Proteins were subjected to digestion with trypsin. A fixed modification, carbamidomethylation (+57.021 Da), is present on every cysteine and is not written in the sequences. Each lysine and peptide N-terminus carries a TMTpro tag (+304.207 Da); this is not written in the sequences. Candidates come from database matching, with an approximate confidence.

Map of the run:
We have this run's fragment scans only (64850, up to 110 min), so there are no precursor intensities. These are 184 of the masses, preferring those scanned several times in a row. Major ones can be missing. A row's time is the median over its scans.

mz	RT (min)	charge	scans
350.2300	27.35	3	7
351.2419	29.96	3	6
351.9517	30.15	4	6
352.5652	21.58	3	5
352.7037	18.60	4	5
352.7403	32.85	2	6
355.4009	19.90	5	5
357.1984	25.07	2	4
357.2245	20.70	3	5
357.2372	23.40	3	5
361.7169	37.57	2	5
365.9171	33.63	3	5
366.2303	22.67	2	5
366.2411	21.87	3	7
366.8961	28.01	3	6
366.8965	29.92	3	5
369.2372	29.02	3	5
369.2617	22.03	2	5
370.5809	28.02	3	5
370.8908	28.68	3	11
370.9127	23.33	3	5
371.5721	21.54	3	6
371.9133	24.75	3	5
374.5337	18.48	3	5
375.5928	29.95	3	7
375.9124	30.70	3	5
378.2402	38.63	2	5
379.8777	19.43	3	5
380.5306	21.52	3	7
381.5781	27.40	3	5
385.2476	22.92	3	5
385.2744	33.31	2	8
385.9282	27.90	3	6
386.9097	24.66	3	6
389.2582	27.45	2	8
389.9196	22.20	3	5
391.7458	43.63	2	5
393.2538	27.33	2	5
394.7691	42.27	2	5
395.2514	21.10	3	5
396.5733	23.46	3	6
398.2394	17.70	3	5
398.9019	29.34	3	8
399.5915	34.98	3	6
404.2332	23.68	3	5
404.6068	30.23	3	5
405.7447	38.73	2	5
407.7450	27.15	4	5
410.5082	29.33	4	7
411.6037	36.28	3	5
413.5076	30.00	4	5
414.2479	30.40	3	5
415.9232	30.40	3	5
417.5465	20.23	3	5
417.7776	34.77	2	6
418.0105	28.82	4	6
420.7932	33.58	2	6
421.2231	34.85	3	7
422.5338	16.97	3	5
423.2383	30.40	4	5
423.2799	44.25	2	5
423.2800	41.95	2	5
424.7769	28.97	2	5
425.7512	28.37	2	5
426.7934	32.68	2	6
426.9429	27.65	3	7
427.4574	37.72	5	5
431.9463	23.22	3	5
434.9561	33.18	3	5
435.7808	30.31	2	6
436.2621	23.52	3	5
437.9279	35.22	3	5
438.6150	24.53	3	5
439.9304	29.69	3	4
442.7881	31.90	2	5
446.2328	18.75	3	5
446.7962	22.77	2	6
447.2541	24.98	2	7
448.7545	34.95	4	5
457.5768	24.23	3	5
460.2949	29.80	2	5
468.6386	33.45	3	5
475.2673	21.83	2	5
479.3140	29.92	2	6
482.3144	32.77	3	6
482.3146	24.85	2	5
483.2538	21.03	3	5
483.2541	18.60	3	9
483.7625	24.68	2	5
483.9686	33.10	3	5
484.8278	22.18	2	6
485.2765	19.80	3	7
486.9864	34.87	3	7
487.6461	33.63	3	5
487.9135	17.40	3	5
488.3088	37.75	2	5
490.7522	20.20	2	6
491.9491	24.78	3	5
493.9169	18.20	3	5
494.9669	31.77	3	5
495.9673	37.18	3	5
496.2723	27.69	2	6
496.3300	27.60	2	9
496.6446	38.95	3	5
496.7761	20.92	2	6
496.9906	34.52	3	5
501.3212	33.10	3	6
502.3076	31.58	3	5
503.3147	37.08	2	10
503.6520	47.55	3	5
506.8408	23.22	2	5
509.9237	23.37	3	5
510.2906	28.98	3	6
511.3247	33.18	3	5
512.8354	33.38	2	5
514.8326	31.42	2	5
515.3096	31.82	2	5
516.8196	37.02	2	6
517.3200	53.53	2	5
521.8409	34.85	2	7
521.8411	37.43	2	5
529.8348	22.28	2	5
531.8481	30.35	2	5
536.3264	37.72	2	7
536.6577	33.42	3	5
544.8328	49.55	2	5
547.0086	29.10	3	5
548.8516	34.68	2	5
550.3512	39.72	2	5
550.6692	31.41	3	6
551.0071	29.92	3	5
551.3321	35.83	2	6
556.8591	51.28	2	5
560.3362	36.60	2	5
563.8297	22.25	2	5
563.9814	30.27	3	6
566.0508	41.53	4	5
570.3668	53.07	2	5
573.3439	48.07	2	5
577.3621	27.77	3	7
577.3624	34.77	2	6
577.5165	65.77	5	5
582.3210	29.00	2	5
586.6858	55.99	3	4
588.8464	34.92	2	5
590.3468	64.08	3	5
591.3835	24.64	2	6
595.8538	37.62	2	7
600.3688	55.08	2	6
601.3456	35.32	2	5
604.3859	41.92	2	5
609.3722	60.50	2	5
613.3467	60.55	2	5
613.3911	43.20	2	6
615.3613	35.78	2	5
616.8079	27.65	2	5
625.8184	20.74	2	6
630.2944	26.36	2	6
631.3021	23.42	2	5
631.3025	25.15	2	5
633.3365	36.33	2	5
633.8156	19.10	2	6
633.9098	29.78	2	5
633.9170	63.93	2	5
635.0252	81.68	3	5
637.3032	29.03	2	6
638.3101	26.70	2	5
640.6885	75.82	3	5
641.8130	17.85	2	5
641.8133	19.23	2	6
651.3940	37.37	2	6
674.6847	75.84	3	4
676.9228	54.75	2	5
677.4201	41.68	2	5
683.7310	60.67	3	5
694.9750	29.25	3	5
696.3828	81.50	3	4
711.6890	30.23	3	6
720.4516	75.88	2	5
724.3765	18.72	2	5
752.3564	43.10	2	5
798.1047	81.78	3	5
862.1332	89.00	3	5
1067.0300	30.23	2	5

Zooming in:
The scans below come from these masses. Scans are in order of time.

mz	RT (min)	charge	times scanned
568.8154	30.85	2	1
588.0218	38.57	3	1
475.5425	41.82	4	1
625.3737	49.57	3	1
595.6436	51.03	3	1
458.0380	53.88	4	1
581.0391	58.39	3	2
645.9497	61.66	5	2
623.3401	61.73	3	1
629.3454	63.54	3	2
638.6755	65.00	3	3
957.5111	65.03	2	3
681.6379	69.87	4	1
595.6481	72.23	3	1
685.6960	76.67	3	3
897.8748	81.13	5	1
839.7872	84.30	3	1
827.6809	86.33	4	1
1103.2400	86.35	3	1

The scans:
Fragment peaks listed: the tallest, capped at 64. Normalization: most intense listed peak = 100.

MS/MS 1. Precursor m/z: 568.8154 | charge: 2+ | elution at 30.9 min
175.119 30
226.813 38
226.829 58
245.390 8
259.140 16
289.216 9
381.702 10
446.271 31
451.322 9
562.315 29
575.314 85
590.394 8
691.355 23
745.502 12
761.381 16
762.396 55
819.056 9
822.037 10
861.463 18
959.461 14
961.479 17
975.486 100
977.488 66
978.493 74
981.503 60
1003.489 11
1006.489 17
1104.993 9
Peak assignments: 175.119 = y1; 446.271 = y4; 575.314 = y5; 761.381 = y7; 562.315 = b3; 691.355 = b4; 762.396 = b5; 861.463 = b6; 259.140 = y2-NH3
Best candidate: AADEAVTR
Confidence: very likely, 95%
Lower-ranked matches: none found

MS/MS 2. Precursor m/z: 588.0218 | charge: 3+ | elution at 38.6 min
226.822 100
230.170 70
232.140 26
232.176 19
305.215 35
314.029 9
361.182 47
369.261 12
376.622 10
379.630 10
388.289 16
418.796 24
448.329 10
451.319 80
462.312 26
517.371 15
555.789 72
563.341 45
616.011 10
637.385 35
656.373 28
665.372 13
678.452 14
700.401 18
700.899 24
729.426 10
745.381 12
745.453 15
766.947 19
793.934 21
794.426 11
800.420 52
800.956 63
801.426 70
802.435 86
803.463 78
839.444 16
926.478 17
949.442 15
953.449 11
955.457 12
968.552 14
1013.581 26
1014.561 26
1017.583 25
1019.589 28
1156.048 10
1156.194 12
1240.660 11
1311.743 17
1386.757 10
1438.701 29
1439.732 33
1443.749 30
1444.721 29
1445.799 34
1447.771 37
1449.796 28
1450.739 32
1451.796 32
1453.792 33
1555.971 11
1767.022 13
Peak assignments: 451.319 = y1; 637.385 = y3; 839.444 = y5; 926.478 = y6; 369.261 = b1^2; 418.796 = b2^2; 462.312 = b3^2; 563.341 = b5^2; 1311.743 = b7; 656.373 = b7^2; 305.215 = whole tag
Best candidate: KVSSDADK
Confidence: near certain, 98%
Lower-ranked matches: none found

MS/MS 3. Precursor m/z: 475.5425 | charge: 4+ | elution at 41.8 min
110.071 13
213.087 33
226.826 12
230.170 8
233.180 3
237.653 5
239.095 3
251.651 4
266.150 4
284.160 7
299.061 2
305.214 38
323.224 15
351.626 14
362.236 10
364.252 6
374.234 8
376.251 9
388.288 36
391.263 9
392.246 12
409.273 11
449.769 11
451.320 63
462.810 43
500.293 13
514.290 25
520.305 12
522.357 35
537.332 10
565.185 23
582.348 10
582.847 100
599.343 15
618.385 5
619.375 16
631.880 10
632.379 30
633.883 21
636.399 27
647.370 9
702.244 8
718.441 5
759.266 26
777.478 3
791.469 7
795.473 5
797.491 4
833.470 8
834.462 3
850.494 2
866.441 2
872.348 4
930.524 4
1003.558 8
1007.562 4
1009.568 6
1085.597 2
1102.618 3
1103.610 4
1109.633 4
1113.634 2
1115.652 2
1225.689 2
Peak assignments: 451.320 = y1; 522.357 = y2; 636.399 = y3; 850.494 = y5; 392.246 = b1; 520.305 = b2; 582.847 = b5^2; 632.379 = b6^2; 618.385 = y3-H2O; 619.375 = y3-NH3; 718.441 = y4-NH3; 833.470 = y5-NH3; 930.524 = y6-NH3; 364.252 = a1; 305.214 = whole tag
Best candidate: SQKPDVNAK
Confidence: near certain, 99%
Lower-ranked matches: none found

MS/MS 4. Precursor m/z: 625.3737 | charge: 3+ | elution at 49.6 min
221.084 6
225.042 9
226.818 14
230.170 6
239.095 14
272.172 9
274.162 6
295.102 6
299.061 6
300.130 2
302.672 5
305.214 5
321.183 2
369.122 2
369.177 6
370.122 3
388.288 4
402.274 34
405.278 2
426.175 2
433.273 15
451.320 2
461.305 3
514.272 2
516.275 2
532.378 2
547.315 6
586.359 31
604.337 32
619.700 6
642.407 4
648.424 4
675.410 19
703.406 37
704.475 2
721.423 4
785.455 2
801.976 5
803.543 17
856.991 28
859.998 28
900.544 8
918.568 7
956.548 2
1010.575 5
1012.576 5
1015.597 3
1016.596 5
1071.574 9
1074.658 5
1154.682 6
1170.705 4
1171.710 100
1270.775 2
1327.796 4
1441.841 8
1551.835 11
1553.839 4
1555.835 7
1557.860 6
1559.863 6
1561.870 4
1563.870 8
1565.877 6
Peak assignments: 272.172 = y2; 704.475 = y3; 803.543 = y4; 402.274 = y4^2; 918.568 = y5; 1074.658 = y7; 1171.710 = y8; 586.359 = y8^2; 1270.775 = y9; 1327.796 = y10; 1441.841 = y11; 721.423 = y11^2; 433.273 = b1; 547.315 = b2; 604.337 = b3; 703.406 = b4; 956.548 = b7; 1071.574 = b8; 801.976 = b10^2; 1154.682 = y8-NH3; 405.278 = a1; 675.410 = a4; 619.700 = prec-NH3^3; 369.177 = PGVD internal; 532.378 = VK internal; 900.544 = PGVDVK internal; 305.214 = whole tag
Best candidate: QNGVPGVDVKPR
Confidence: near certain, 99%
Lower-ranked matches: none found

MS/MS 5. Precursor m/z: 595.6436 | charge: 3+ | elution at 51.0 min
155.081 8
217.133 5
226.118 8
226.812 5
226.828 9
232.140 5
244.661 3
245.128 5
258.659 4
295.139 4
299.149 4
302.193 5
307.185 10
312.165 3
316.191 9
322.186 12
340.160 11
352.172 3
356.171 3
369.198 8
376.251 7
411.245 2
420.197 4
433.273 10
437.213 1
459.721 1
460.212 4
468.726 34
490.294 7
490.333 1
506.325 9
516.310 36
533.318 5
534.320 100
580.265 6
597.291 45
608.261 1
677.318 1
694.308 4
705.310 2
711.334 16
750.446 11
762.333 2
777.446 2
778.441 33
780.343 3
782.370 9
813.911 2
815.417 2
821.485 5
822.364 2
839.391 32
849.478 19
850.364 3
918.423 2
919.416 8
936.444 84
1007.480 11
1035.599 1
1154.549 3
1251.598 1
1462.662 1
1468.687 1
Peak assignments: 232.140 = y2; 369.198 = y3; 597.291 = y5; 299.149 = y5^2; 711.334 = y6; 356.171 = y6^2; 782.370 = y7; 839.391 = y8; 420.197 = y8^2; 936.444 = y9; 468.726 = y9^2; 1007.480 = y10; 1154.549 = y11; 1251.598 = y12; 376.251 = b1; 433.273 = b2; 534.320 = b3; 778.441 = b5; 849.478 = b6; 352.172 = y3-NH3; 580.265 = y5-NH3; 694.308 = y6-NH3; 822.364 = y8-NH3; 919.416 = y9-NH3; 460.212 = y9-NH3^2; 516.310 = b3-H2O; 506.325 = a3; 750.446 = a5; 821.485 = a6; 155.081 = PG internal; 217.133 = PF-CO internal; 226.118 = APG internal; 245.128 = PF internal; 340.160 = PGAN internal; 437.213 = PGANP internal
Best candidate: AGTPFAPGANPMHGR
Confidence: near certain, 99%
Lower-ranked matches: none found

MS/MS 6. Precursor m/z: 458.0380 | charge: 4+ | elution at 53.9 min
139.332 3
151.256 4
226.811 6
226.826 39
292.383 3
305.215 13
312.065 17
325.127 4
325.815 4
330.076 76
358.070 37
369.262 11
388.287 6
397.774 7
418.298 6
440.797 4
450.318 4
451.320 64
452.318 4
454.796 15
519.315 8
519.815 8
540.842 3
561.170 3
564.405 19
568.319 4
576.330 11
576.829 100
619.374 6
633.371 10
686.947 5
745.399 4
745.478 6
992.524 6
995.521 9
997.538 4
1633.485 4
Peak assignments: 451.320 = y1; 564.405 = y2; 369.262 = b1^2; 397.774 = b2^2; 454.796 = b3^2; 519.315 = b4^2; 576.829 = b5^2; 633.371 = b6^2; 568.319 = b5-NH3^2; 305.215 = whole tag; 519.815 = b4^2 isotope
Best candidate: KGNEDLLK
Confidence: near certain, 99%
Lower-ranked matches: none found

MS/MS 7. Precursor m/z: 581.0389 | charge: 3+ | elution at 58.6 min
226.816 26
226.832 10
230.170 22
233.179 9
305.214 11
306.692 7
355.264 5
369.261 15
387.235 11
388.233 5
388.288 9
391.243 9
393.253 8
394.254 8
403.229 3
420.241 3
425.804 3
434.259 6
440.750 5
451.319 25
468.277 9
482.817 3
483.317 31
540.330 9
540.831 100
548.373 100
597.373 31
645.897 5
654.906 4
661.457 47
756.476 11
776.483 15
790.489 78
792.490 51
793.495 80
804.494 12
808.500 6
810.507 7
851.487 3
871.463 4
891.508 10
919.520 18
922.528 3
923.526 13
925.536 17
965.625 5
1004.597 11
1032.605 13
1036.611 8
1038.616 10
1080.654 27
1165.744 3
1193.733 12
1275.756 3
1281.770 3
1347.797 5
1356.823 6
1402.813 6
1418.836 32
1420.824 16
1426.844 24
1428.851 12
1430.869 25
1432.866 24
Peak assignments: 451.319 = y1; 548.373 = y2; 661.457 = y3; 776.483 = y4; 891.508 = y5; 1004.597 = y6; 369.261 = b1^2; 425.804 = b2^2; 965.625 = b3; 483.317 = b3^2; 1080.654 = b4; 540.831 = b4^2; 1193.733 = b5; 597.373 = b5^2; 645.897 = b6^2; 1165.744 = a5; 305.214 = whole tag
Best candidate: KLDDLPK
Confidence: near certain, 99%
Lower-ranked matches: none found

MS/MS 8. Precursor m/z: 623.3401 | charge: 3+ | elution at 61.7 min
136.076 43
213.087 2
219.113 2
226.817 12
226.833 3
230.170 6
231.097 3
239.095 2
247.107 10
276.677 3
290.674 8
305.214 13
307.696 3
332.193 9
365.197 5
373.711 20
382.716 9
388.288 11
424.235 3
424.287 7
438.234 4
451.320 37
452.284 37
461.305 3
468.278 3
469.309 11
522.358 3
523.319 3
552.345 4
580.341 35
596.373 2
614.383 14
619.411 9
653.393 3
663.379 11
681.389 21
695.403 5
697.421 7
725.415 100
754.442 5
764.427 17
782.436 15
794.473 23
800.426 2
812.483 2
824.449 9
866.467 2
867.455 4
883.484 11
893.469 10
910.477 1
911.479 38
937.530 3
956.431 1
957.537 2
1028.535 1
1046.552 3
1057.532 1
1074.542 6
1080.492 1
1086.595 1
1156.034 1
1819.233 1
Peak assignments: 451.320 = y1; 614.383 = y2; 307.696 = y2^2; 697.421 = y3; 794.473 = y4; 957.537 = y5; 452.284 = b1; 580.341 = b2; 681.389 = b3; 782.436 = b4; 911.479 = b5; 1074.542 = b6; 596.373 = y2-H2O; 663.379 = b3-H2O; 764.427 = b4-H2O; 893.469 = b5-H2O; 424.287 = a1; 552.345 = a2; 653.393 = a3; 754.442 = a4; 883.484 = a5; 1046.552 = a6; 213.087 = TE-H2O internal; 219.113 = T[-18.0106]Y-CO internal; 231.097 = TE internal; 247.107 = T[-18.0106]Y internal; 136.076 = Imm-Y; 305.214 = whole tag
Best candidate: FQTTEYPT[-18.0106]YK
Confidence: very likely, 90%
Lower-ranked matches: none found

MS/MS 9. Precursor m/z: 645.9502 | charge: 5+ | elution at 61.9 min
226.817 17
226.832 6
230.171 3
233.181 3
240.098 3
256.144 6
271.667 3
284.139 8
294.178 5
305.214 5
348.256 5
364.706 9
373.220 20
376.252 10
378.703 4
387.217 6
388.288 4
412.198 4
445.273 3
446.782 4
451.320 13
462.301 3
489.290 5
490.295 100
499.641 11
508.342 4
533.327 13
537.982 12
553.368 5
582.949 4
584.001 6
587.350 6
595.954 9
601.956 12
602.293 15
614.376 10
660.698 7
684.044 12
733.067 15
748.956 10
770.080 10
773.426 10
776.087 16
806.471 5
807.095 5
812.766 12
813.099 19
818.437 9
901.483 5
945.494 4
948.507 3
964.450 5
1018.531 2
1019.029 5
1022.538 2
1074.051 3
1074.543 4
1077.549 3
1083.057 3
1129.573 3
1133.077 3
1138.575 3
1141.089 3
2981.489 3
Peak assignments: 451.320 = y1; 508.342 = y2; 446.782 = y5^2; 748.956 = y8^2; 499.641 = y8^3; 806.471 = y9^2; 537.982 = y9^3; 684.044 = y13^3; 733.067 = y14^3; 818.437 = y16^3; 376.252 = b1; 490.295 = b2; 587.350 = b3; 773.426 = b4; 901.483 = b5; 348.256 = a1; 462.301 = a2; 256.144 = PW-CO internal; 284.139 = PW internal; 412.198 = PWQ internal; 305.214 = whole tag
Best candidate: ANPWQQFAETHN[+0.9840]KGDRVEGK
Confidence: very likely, 95%
Lower-ranked matches: none found

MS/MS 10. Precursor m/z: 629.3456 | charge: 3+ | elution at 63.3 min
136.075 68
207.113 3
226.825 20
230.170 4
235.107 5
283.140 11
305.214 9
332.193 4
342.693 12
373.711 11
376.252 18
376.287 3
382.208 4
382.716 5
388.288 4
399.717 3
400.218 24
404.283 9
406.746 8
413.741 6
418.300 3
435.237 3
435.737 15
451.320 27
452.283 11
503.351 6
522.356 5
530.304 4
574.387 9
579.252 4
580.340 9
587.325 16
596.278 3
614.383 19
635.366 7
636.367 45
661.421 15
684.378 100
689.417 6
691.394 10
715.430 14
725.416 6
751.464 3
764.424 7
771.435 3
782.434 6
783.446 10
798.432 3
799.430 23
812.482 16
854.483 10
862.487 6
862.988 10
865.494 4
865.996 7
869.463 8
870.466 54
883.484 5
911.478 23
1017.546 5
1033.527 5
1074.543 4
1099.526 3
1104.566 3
Relative to scan 8, this peptide measures about 18.02 Da heavier. Shared peaks include that scan's b1, b2, b4, b5, b6, y1 and y2. Moved by the same mass: scan 8's y3 to 715.430, y4 to 812.482.
Peak assignments: 451.320 = y1; 614.383 = y2; 715.430 = y3; 812.482 = y4; 406.746 = y4^2; 452.283 = b1; 580.340 = b2; 782.434 = b4; 911.478 = b5; 1074.543 = b6; 764.424 = b4-H2O; 883.484 = a5; 136.075 = Imm-Y; 305.214 = whole tag
Best candidate: FQTTEYPTYK
Confidence: near certain, 99%
Lower-ranked matches: none found

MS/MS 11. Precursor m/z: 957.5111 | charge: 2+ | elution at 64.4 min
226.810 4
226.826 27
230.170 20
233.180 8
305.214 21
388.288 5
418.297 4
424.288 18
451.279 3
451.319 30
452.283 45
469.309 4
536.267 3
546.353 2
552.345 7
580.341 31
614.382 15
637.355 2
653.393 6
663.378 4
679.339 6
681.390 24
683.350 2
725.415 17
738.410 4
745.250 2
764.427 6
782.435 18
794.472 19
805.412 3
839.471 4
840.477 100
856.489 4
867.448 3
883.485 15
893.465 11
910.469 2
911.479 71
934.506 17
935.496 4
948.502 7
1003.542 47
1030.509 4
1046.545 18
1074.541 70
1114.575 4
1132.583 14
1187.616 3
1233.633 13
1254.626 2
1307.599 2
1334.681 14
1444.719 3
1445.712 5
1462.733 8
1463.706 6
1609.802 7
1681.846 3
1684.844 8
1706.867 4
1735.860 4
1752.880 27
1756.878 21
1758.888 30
Relative to scan 10, the neutral mass is about 27.99 Da heavier. Recurring here: scan 10's b1, b2, b4, b5, b6, y1 and y2. Moved by the same mass: that scan's y4 to 840.477.
Peak assignments: 451.319 = y1; 614.382 = y2; 840.477 = y4; 1003.542 = y5; 1132.583 = y6; 1233.633 = y7; 1334.681 = y8; 1462.733 = y9; 452.283 = b1; 580.341 = b2; 681.390 = b3; 782.435 = b4; 911.479 = b5; 1074.541 = b6; 1463.706 = b9; 725.415 = y3-H2O; 1114.575 = y6-H2O; 1444.719 = y9-H2O; 663.378 = b3-H2O; 764.427 = b4-H2O; 893.465 = b5-H2O; 424.288 = a1; 552.345 = a2; 653.393 = a3; 883.485 = a5; 1046.545 = a6; 948.502 = prec-H2O^2; 305.214 = whole tag
Best candidate: FQTTEYPT[+27.9949]YK
Confidence: very likely, 90%
Lower-ranked matches: none found

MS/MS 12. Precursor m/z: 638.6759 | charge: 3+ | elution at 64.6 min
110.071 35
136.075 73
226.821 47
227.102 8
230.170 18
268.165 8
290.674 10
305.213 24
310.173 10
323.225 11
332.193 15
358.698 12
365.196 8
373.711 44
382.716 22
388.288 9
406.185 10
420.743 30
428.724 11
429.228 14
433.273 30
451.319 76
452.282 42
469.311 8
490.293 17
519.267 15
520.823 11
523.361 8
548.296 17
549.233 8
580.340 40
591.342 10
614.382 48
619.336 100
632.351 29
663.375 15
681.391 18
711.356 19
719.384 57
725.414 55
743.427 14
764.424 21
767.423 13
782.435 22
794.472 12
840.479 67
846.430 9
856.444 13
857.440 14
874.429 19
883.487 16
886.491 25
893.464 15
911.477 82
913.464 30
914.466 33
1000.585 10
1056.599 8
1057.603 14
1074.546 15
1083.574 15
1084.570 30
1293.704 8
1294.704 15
The same neutral mass as scan 11, at another charge and at about the same time. Shared peaks include scan 11's b2, b3, b4, b5, b6, y1, y2 and y4.
Peak assignments: 451.319 = y1; 614.382 = y2; 743.427 = y3; 840.479 = y4; 420.743 = y4^2; 452.282 = b1; 580.340 = b2; 681.391 = b3; 782.435 = b4; 911.477 = b5; 1074.546 = b6; 725.414 = y3-H2O; 663.375 = b3-H2O; 764.424 = b4-H2O; 893.464 = b5-H2O; 883.487 = a5; 227.102 = PT[+27.9949] internal; 136.075 = Imm-Y; 305.213 = whole tag
Best candidate: FQTTEYPT[+27.9949]YK
Confidence: very likely, 90%
Lower-ranked matches: none found

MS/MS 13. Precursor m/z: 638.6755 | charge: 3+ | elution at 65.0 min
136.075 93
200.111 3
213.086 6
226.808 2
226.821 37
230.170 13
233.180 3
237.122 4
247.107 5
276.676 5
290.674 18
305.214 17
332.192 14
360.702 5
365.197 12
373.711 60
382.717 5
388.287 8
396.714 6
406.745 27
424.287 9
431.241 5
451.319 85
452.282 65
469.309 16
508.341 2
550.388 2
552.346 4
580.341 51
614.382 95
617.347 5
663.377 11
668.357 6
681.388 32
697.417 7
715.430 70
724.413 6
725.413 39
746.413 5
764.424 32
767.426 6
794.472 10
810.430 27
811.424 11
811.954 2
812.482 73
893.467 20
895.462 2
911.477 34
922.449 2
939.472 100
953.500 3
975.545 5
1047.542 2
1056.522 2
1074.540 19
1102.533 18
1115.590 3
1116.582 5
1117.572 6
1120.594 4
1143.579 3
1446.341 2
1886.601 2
Same precursor as scan 12 and at about the same time. A modification may sit on another residue here, which would move the fragments between the two sites. Shared peaks include that scan's b1, b2, b3, y1 and y2.
Peak assignments: 451.319 = y1; 614.382 = y2; 715.430 = y3; 812.482 = y4; 406.745 = y4^2; 975.545 = y5; 452.282 = b1; 580.341 = b2; 681.388 = b3; 810.430 = b4; 939.472 = b5; 1102.533 = b6; 697.417 = y3-H2O; 794.472 = y4-H2O; 663.377 = b3-H2O; 922.449 = b5-NH3; 424.287 = a1; 552.346 = a2; 911.477 = a5; 1074.540 = a6; 136.075 = Imm-Y; 305.214 = whole tag
Best candidate: FQTT[+27.9949]EYPTYK
Confidence: very likely, 90%
Lower-ranked matches: none found

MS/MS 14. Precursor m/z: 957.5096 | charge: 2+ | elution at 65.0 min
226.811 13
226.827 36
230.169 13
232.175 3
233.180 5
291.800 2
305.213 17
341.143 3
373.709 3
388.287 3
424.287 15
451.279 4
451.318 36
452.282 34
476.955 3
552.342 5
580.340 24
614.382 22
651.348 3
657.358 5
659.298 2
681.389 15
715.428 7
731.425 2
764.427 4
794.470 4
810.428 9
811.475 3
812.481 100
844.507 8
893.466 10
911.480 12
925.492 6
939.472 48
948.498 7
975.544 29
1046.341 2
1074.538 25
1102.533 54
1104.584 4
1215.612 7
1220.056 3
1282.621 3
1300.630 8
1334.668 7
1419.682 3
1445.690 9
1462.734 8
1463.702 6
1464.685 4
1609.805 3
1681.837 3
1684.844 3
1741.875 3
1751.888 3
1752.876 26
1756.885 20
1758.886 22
The same neutral mass as scan 13, in a different charge state and at about the same time. Recurring here: scan 13's b4, b5, b6, y1, y2, y3, y4 and y5.
Peak assignments: 451.318 = y1; 614.382 = y2; 715.428 = y3; 812.481 = y4; 975.544 = y5; 1104.584 = y6; 1334.668 = y8; 1462.734 = y9; 452.282 = b1; 580.340 = b2; 681.389 = b3; 810.428 = b4; 939.472 = b5; 1102.533 = b6; 1300.630 = b8; 1463.702 = b9; 794.470 = y4-H2O; 1215.612 = y7-H2O; 1282.621 = b8-H2O; 1445.690 = b9-H2O; 424.287 = a1; 552.342 = a2; 911.480 = a5; 1074.538 = a6; 948.498 = prec-H2O^2; 305.213 = whole tag
Best candidate: FQTT[+27.9949]EYPTYK
Confidence: very likely, 90%
Lower-ranked matches: none found

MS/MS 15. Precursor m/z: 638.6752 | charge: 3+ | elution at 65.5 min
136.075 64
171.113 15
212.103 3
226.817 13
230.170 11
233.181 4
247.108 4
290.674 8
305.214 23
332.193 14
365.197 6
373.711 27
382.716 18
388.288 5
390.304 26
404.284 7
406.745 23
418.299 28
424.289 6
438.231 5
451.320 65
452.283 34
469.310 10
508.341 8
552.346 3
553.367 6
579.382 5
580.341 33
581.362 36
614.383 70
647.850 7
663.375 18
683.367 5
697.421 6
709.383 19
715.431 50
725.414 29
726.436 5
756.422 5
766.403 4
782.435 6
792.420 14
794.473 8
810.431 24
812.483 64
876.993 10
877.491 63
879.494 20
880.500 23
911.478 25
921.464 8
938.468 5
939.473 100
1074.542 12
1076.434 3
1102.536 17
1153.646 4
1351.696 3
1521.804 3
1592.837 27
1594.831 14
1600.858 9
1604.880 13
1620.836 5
The same neutral mass as scan 14, in a different charge state and at about the same time. A modification may sit on another residue here, which would move the fragments between the two sites. Shared peaks include scan 14's b2, b4, b5, b6, y1, y2, y3 and y4.
Peak assignments: 451.320 = y1; 614.383 = y2; 715.431 = y3; 812.483 = y4; 406.745 = y4^2; 452.283 = b1; 580.341 = b2; 709.383 = b3; 810.431 = b4; 939.473 = b5; 1102.536 = b6; 697.421 = y3-H2O; 794.473 = y4-H2O; 792.420 = b4-H2O; 921.464 = b5-H2O; 424.289 = a1; 552.346 = a2; 782.435 = a4; 911.478 = a5; 1074.542 = a6; 136.075 = Imm-Y; 305.214 = whole tag
Best candidate: FQT[+27.9949]TEYPTYK
Confidence: likely, 80%
Lower-ranked matches: FQTT[+27.9949]EYPTYK, long shot, 10%
The site of the modification is ambiguous.

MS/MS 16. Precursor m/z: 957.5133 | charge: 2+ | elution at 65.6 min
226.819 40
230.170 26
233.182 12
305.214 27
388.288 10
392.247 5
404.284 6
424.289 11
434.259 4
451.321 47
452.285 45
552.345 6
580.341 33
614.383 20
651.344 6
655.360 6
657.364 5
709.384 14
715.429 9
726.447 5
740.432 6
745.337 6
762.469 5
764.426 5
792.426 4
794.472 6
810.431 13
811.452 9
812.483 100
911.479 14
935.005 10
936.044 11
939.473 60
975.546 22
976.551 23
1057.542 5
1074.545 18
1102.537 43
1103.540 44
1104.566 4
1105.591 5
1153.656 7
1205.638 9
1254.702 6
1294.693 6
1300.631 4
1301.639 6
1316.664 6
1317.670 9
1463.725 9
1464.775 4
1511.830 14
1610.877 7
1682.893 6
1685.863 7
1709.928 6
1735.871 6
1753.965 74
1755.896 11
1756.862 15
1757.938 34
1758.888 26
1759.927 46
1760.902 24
Same precursor as scan 11. A modification may sit on another residue here, which would move the fragments between the two sites. The peaks in common include that scan's b1, b2, y1 and y2.
Peak assignments: 451.321 = y1; 614.383 = y2; 715.429 = y3; 812.483 = y4; 975.546 = y5; 1205.638 = y7; 452.285 = b1; 580.341 = b2; 709.384 = b3; 810.431 = b4; 939.473 = b5; 1102.537 = b6; 1300.631 = b8; 794.472 = y4-H2O; 1316.664 = y8-H2O; 792.426 = b4-H2O; 424.289 = a1; 552.345 = a2; 911.479 = a5; 1074.545 = a6; 305.214 = whole tag; 976.551 = y5 isotope; 1103.540 = b6 isotope; 1301.639 = b8 isotope; 1317.670 = y8-H2O isotope
Best candidate: FQT[+27.9949]TEYPTYK
Confidence: very likely, 90%
Lower-ranked matches: none found

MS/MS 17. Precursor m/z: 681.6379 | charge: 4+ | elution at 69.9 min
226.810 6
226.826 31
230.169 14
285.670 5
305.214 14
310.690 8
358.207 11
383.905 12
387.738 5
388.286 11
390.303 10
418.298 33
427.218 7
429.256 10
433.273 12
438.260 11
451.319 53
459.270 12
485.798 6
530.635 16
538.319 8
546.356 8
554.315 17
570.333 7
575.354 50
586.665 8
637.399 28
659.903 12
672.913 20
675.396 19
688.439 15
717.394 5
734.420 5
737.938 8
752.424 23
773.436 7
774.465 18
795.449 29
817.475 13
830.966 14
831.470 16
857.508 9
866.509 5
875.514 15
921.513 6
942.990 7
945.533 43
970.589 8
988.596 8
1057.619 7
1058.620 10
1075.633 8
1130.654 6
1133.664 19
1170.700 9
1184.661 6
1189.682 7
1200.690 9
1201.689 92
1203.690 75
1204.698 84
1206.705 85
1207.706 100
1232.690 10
Peak assignments: 451.319 = y1; 637.399 = y2; 752.424 = y3; 433.273 = b1; 570.333 = b2; 285.670 = b2^2; 717.394 = b3; 575.354 = b4^2; 383.905 = b4^3; 459.270 = b6^3; 737.938 = b7^2; 795.449 = b8^2; 530.635 = b8^3; 830.966 = b9^2; 554.315 = b9^3; 586.665 = b10^3; 310.690 = y2-NH3^2; 734.420 = y3-H2O; 427.218 = PTLD internal; 305.214 = whole tag; 831.470 = b9^2 isotope
Best candidate: QHFKPEVDAPTLDWK
Confidence: near certain, 99%
Lower-ranked matches: none found
Probable second peptide in the scan: IQEVTISLR, 2+, precursor 681.92. Ions: 546.356 = b2; 675.396 = b3; 774.465 = b4; 817.475 = y7; 875.514 = b5; 945.533 = y8; 988.596 = b6; 1075.633 = b7

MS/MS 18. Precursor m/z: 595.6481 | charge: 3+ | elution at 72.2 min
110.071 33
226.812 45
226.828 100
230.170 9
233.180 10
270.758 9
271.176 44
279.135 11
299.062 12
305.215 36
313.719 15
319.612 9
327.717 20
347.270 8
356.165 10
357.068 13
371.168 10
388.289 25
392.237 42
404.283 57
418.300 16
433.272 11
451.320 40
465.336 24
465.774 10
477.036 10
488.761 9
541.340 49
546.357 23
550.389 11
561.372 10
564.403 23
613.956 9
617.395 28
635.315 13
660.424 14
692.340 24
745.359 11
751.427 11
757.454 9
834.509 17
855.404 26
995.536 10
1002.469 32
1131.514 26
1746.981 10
Peak assignments: 635.315 = y5; 692.340 = y6; 855.404 = y7; 1002.469 = y8; 1131.514 = y9; 404.283 = b1; 541.340 = b2; 271.176 = b2^2; 327.717 = b3^2; 392.237 = b4^2; 465.774 = b5^2; 110.071 = Imm-H; 305.215 = whole tag
Best candidate: VHLEFYGSEMIR
Confidence: near certain, 99%
Lower-ranked matches: none found

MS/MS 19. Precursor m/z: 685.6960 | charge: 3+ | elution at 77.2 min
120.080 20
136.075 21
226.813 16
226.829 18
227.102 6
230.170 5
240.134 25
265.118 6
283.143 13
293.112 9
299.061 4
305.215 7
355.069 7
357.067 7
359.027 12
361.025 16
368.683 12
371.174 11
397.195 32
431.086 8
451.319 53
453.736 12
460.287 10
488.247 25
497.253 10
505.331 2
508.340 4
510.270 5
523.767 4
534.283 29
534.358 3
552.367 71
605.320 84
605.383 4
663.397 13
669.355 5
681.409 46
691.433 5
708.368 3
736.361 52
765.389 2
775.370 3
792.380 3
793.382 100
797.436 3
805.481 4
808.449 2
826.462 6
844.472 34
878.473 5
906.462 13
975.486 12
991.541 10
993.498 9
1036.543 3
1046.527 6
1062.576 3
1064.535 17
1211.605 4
Peak assignments: 451.319 = y1; 552.367 = y2; 681.409 = y3; 844.472 = y4; 991.541 = y5; 1062.576 = y6; 534.283 = b3; 605.320 = b4; 736.361 = b5; 793.382 = b6; 906.462 = b7; 993.498 = b8; 1064.535 = b9; 1211.605 = b10; 534.358 = y2-H2O; 663.397 = y3-H2O; 826.462 = y4-H2O; 775.370 = b6-H2O; 975.486 = b8-H2O; 1046.527 = b9-H2O; 708.368 = a5; 765.389 = a6; 878.473 = a7; 1036.543 = a9; 265.118 = YE-CO internal; 293.112 = YE internal; 120.080 = Imm-F; 136.075 = Imm-Y; 305.215 = whole tag
Best candidate: GGN[+0.9840]AMGLSAFYETK
Confidence: very likely, 95%
Lower-ranked matches: none found

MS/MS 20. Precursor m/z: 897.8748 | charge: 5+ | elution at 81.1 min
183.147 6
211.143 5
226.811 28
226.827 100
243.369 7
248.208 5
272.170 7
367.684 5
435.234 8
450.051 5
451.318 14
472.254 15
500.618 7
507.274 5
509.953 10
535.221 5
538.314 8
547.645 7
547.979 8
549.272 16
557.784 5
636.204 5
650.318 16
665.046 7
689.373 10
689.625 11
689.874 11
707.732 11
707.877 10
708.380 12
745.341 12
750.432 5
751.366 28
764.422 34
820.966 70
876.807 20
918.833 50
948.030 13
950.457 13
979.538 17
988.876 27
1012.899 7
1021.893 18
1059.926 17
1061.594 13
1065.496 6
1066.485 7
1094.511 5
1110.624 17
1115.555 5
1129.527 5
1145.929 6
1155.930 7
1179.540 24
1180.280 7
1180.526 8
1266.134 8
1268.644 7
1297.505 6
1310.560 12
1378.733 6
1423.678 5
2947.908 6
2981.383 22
Peak assignments: 272.170 = y2; 435.234 = y3; 549.272 = y5; 650.318 = y6; 751.366 = y7; 950.457 = y9; 1065.496 = y10; 1179.540 = y11; 1310.560 = y12; 1423.678 = y13; 1155.930 = y33^3; 707.877 = b10^2; 472.254 = b10^3; 764.422 = b11^2; 509.953 = b11^3; 820.966 = b12^2; 547.645 = b12^3; 665.046 = b16^3; 707.732 = b17^3; 1110.624 = b18^2; 547.979 = b12^3 isotope; 708.380 = b10^2 isotope
Best candidate: TTDRELLSHGLLPGVVQVPHNGQPIVLMNDAQTTGGYPR
Confidence: very likely, 90%
Lower-ranked matches: none found

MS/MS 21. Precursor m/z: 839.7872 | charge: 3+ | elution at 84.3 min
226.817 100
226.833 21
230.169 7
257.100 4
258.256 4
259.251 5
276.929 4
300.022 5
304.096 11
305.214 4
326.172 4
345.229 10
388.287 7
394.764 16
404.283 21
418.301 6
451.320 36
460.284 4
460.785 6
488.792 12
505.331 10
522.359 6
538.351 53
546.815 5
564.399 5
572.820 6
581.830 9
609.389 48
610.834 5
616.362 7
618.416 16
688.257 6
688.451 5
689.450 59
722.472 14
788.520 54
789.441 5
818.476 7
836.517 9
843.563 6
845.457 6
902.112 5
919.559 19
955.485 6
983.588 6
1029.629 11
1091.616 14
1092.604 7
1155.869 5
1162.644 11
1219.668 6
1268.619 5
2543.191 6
Peak assignments: 451.320 = y1; 538.351 = y2; 609.389 = y3; 722.472 = y4; 836.517 = y5; 983.588 = y6; 404.283 = b1; 505.331 = b2; 618.416 = b3; 689.450 = b4; 788.520 = b5; 919.559 = b6; 1091.616 = b8; 1162.644 = b9; 1219.668 = b10; 304.096 = MGD internal; 305.214 = whole tag
Best candidate: VTIAVMGDAGAEDFNLASK
Confidence: near certain, 99%
Lower-ranked matches: none found

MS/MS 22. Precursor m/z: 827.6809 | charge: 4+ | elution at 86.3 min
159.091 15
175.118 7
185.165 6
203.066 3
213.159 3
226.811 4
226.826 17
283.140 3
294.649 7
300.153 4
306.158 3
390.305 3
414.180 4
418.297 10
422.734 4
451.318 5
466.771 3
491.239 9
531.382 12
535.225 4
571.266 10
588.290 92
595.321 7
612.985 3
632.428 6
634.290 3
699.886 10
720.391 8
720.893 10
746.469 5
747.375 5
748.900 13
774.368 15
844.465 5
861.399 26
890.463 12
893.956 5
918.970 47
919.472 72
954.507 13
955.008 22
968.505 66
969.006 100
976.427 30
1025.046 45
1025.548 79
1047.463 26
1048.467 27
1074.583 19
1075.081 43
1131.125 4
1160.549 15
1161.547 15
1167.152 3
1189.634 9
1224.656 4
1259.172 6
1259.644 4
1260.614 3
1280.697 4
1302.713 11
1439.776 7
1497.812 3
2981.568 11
Peak assignments: 175.118 = y1; 306.158 = y2; 491.239 = y4; 588.290 = y5; 294.649 = y5^2; 774.368 = y6; 861.399 = y7; 976.427 = y8; 1047.463 = y9; 1160.549 = y10; 418.297 = b1; 531.382 = b2; 632.428 = b3; 746.469 = b4; 1189.634 = b8; 1302.713 = b9; 1439.776 = b10; 720.391 = b10^2; 748.900 = b11^2; 890.463 = b14^2; 918.970 = b15^2; 968.505 = b16^2; 1025.046 = b17^2; 1074.583 = b18^2; 1131.125 = b19^2; 571.266 = y5-NH3; 390.305 = a1; 185.165 = VL-CO internal; 203.066 = DS internal; 213.159 = VL internal; 283.140 = PGQ internal; 300.153 = IAD internal; 414.180 = PGQM internal; 159.091 = Imm-W; 720.893 = b10^2 isotope; 919.472 = b15^2 isotope; 969.006 = b16^2 isotope; 1025.548 = b17^2 isotope; 1048.467 = y9 isotope; 1075.081 = b18^2 isotope; 1161.547 = y10 isotope
Best candidate: LLTNEGQEIHGPGEGVLVIADSWPGQMR
Confidence: near certain, 99%
Lower-ranked matches: none found

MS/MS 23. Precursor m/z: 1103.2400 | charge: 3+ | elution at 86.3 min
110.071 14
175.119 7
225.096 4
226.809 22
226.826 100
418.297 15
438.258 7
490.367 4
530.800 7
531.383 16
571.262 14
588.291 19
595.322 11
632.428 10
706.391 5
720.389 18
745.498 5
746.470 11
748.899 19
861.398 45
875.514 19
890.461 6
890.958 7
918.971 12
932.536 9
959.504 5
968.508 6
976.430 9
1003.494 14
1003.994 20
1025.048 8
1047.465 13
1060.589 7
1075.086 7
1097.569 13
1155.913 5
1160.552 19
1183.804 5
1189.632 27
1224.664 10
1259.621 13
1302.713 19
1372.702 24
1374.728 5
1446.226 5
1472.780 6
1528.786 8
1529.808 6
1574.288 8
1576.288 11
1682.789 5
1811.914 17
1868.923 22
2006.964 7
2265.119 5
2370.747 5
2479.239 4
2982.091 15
Same neutral mass as scan 22, in a different charge state and at about the same time. The peaks in common include scan 22's b16^2, b17^2, y1, y5, y7, y8, y9 and y10.
Peak assignments: 175.119 = y1; 588.291 = y5; 861.398 = y7; 976.430 = y8; 1047.465 = y9; 1160.552 = y10; 1259.621 = y11; 1372.702 = y12; 1528.786 = y14; 1811.914 = y17; 1868.923 = y18; 1003.494 = y19^2; 418.297 = b1; 531.383 = b2; 632.428 = b3; 746.470 = b4; 875.514 = b5; 932.536 = b6; 1060.589 = b7; 1189.632 = b8; 1302.713 = b9; 720.389 = b10^2; 748.899 = b11^2; 890.461 = b14^2; 918.971 = b15^2; 968.508 = b16^2; 1025.048 = b17^2; 571.262 = y5-NH3; 959.504 = b16-H2O^2; 1097.569 = prec-NH3^3; 110.071 = Imm-H; 890.958 = b14^2 isotope; 1003.994 = y19^2 isotope
Best candidate: LLTNEGQEIHGPGEGVLVIADSWPGQMR
Confidence: near certain, 99%
Lower-ranked matches: none found

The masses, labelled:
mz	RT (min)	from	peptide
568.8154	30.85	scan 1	AADEAVTR
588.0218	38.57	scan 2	KVSSDADK
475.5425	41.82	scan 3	SQKPDVNAK
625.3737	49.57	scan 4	QNGVPGVDVKPR
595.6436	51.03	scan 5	AGTPFAPGANPMHGR
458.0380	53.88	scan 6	KGNEDLLK
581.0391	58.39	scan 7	KLDDLPK
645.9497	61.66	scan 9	ANPWQQFAETHN[+0.9840]KGDRVEGK
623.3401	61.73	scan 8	FQTTEYPT[-18.0106]YK
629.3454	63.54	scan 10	FQTTEYPTYK
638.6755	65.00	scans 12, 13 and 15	FQTTEYPT[+27.9949]YK
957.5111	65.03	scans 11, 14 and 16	FQT[+27.9949]TEYPTYK
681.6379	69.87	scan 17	QHFKPEVDAPTLDWK
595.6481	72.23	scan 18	VHLEFYGSEMIR
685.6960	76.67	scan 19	GGN[+0.9840]AMGLSAFYETK
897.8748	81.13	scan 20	TTDRELLSHGLLPGVVQVPHNGQPIVLMNDAQTTGGYPR
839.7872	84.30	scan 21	VTIAVMGDAGAEDFNLASK
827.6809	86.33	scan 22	LLTNEGQEIHGPGEGVLVIADSWPGQMR
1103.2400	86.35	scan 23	LLTNEGQEIHGPGEGVLVIADSWPGQMR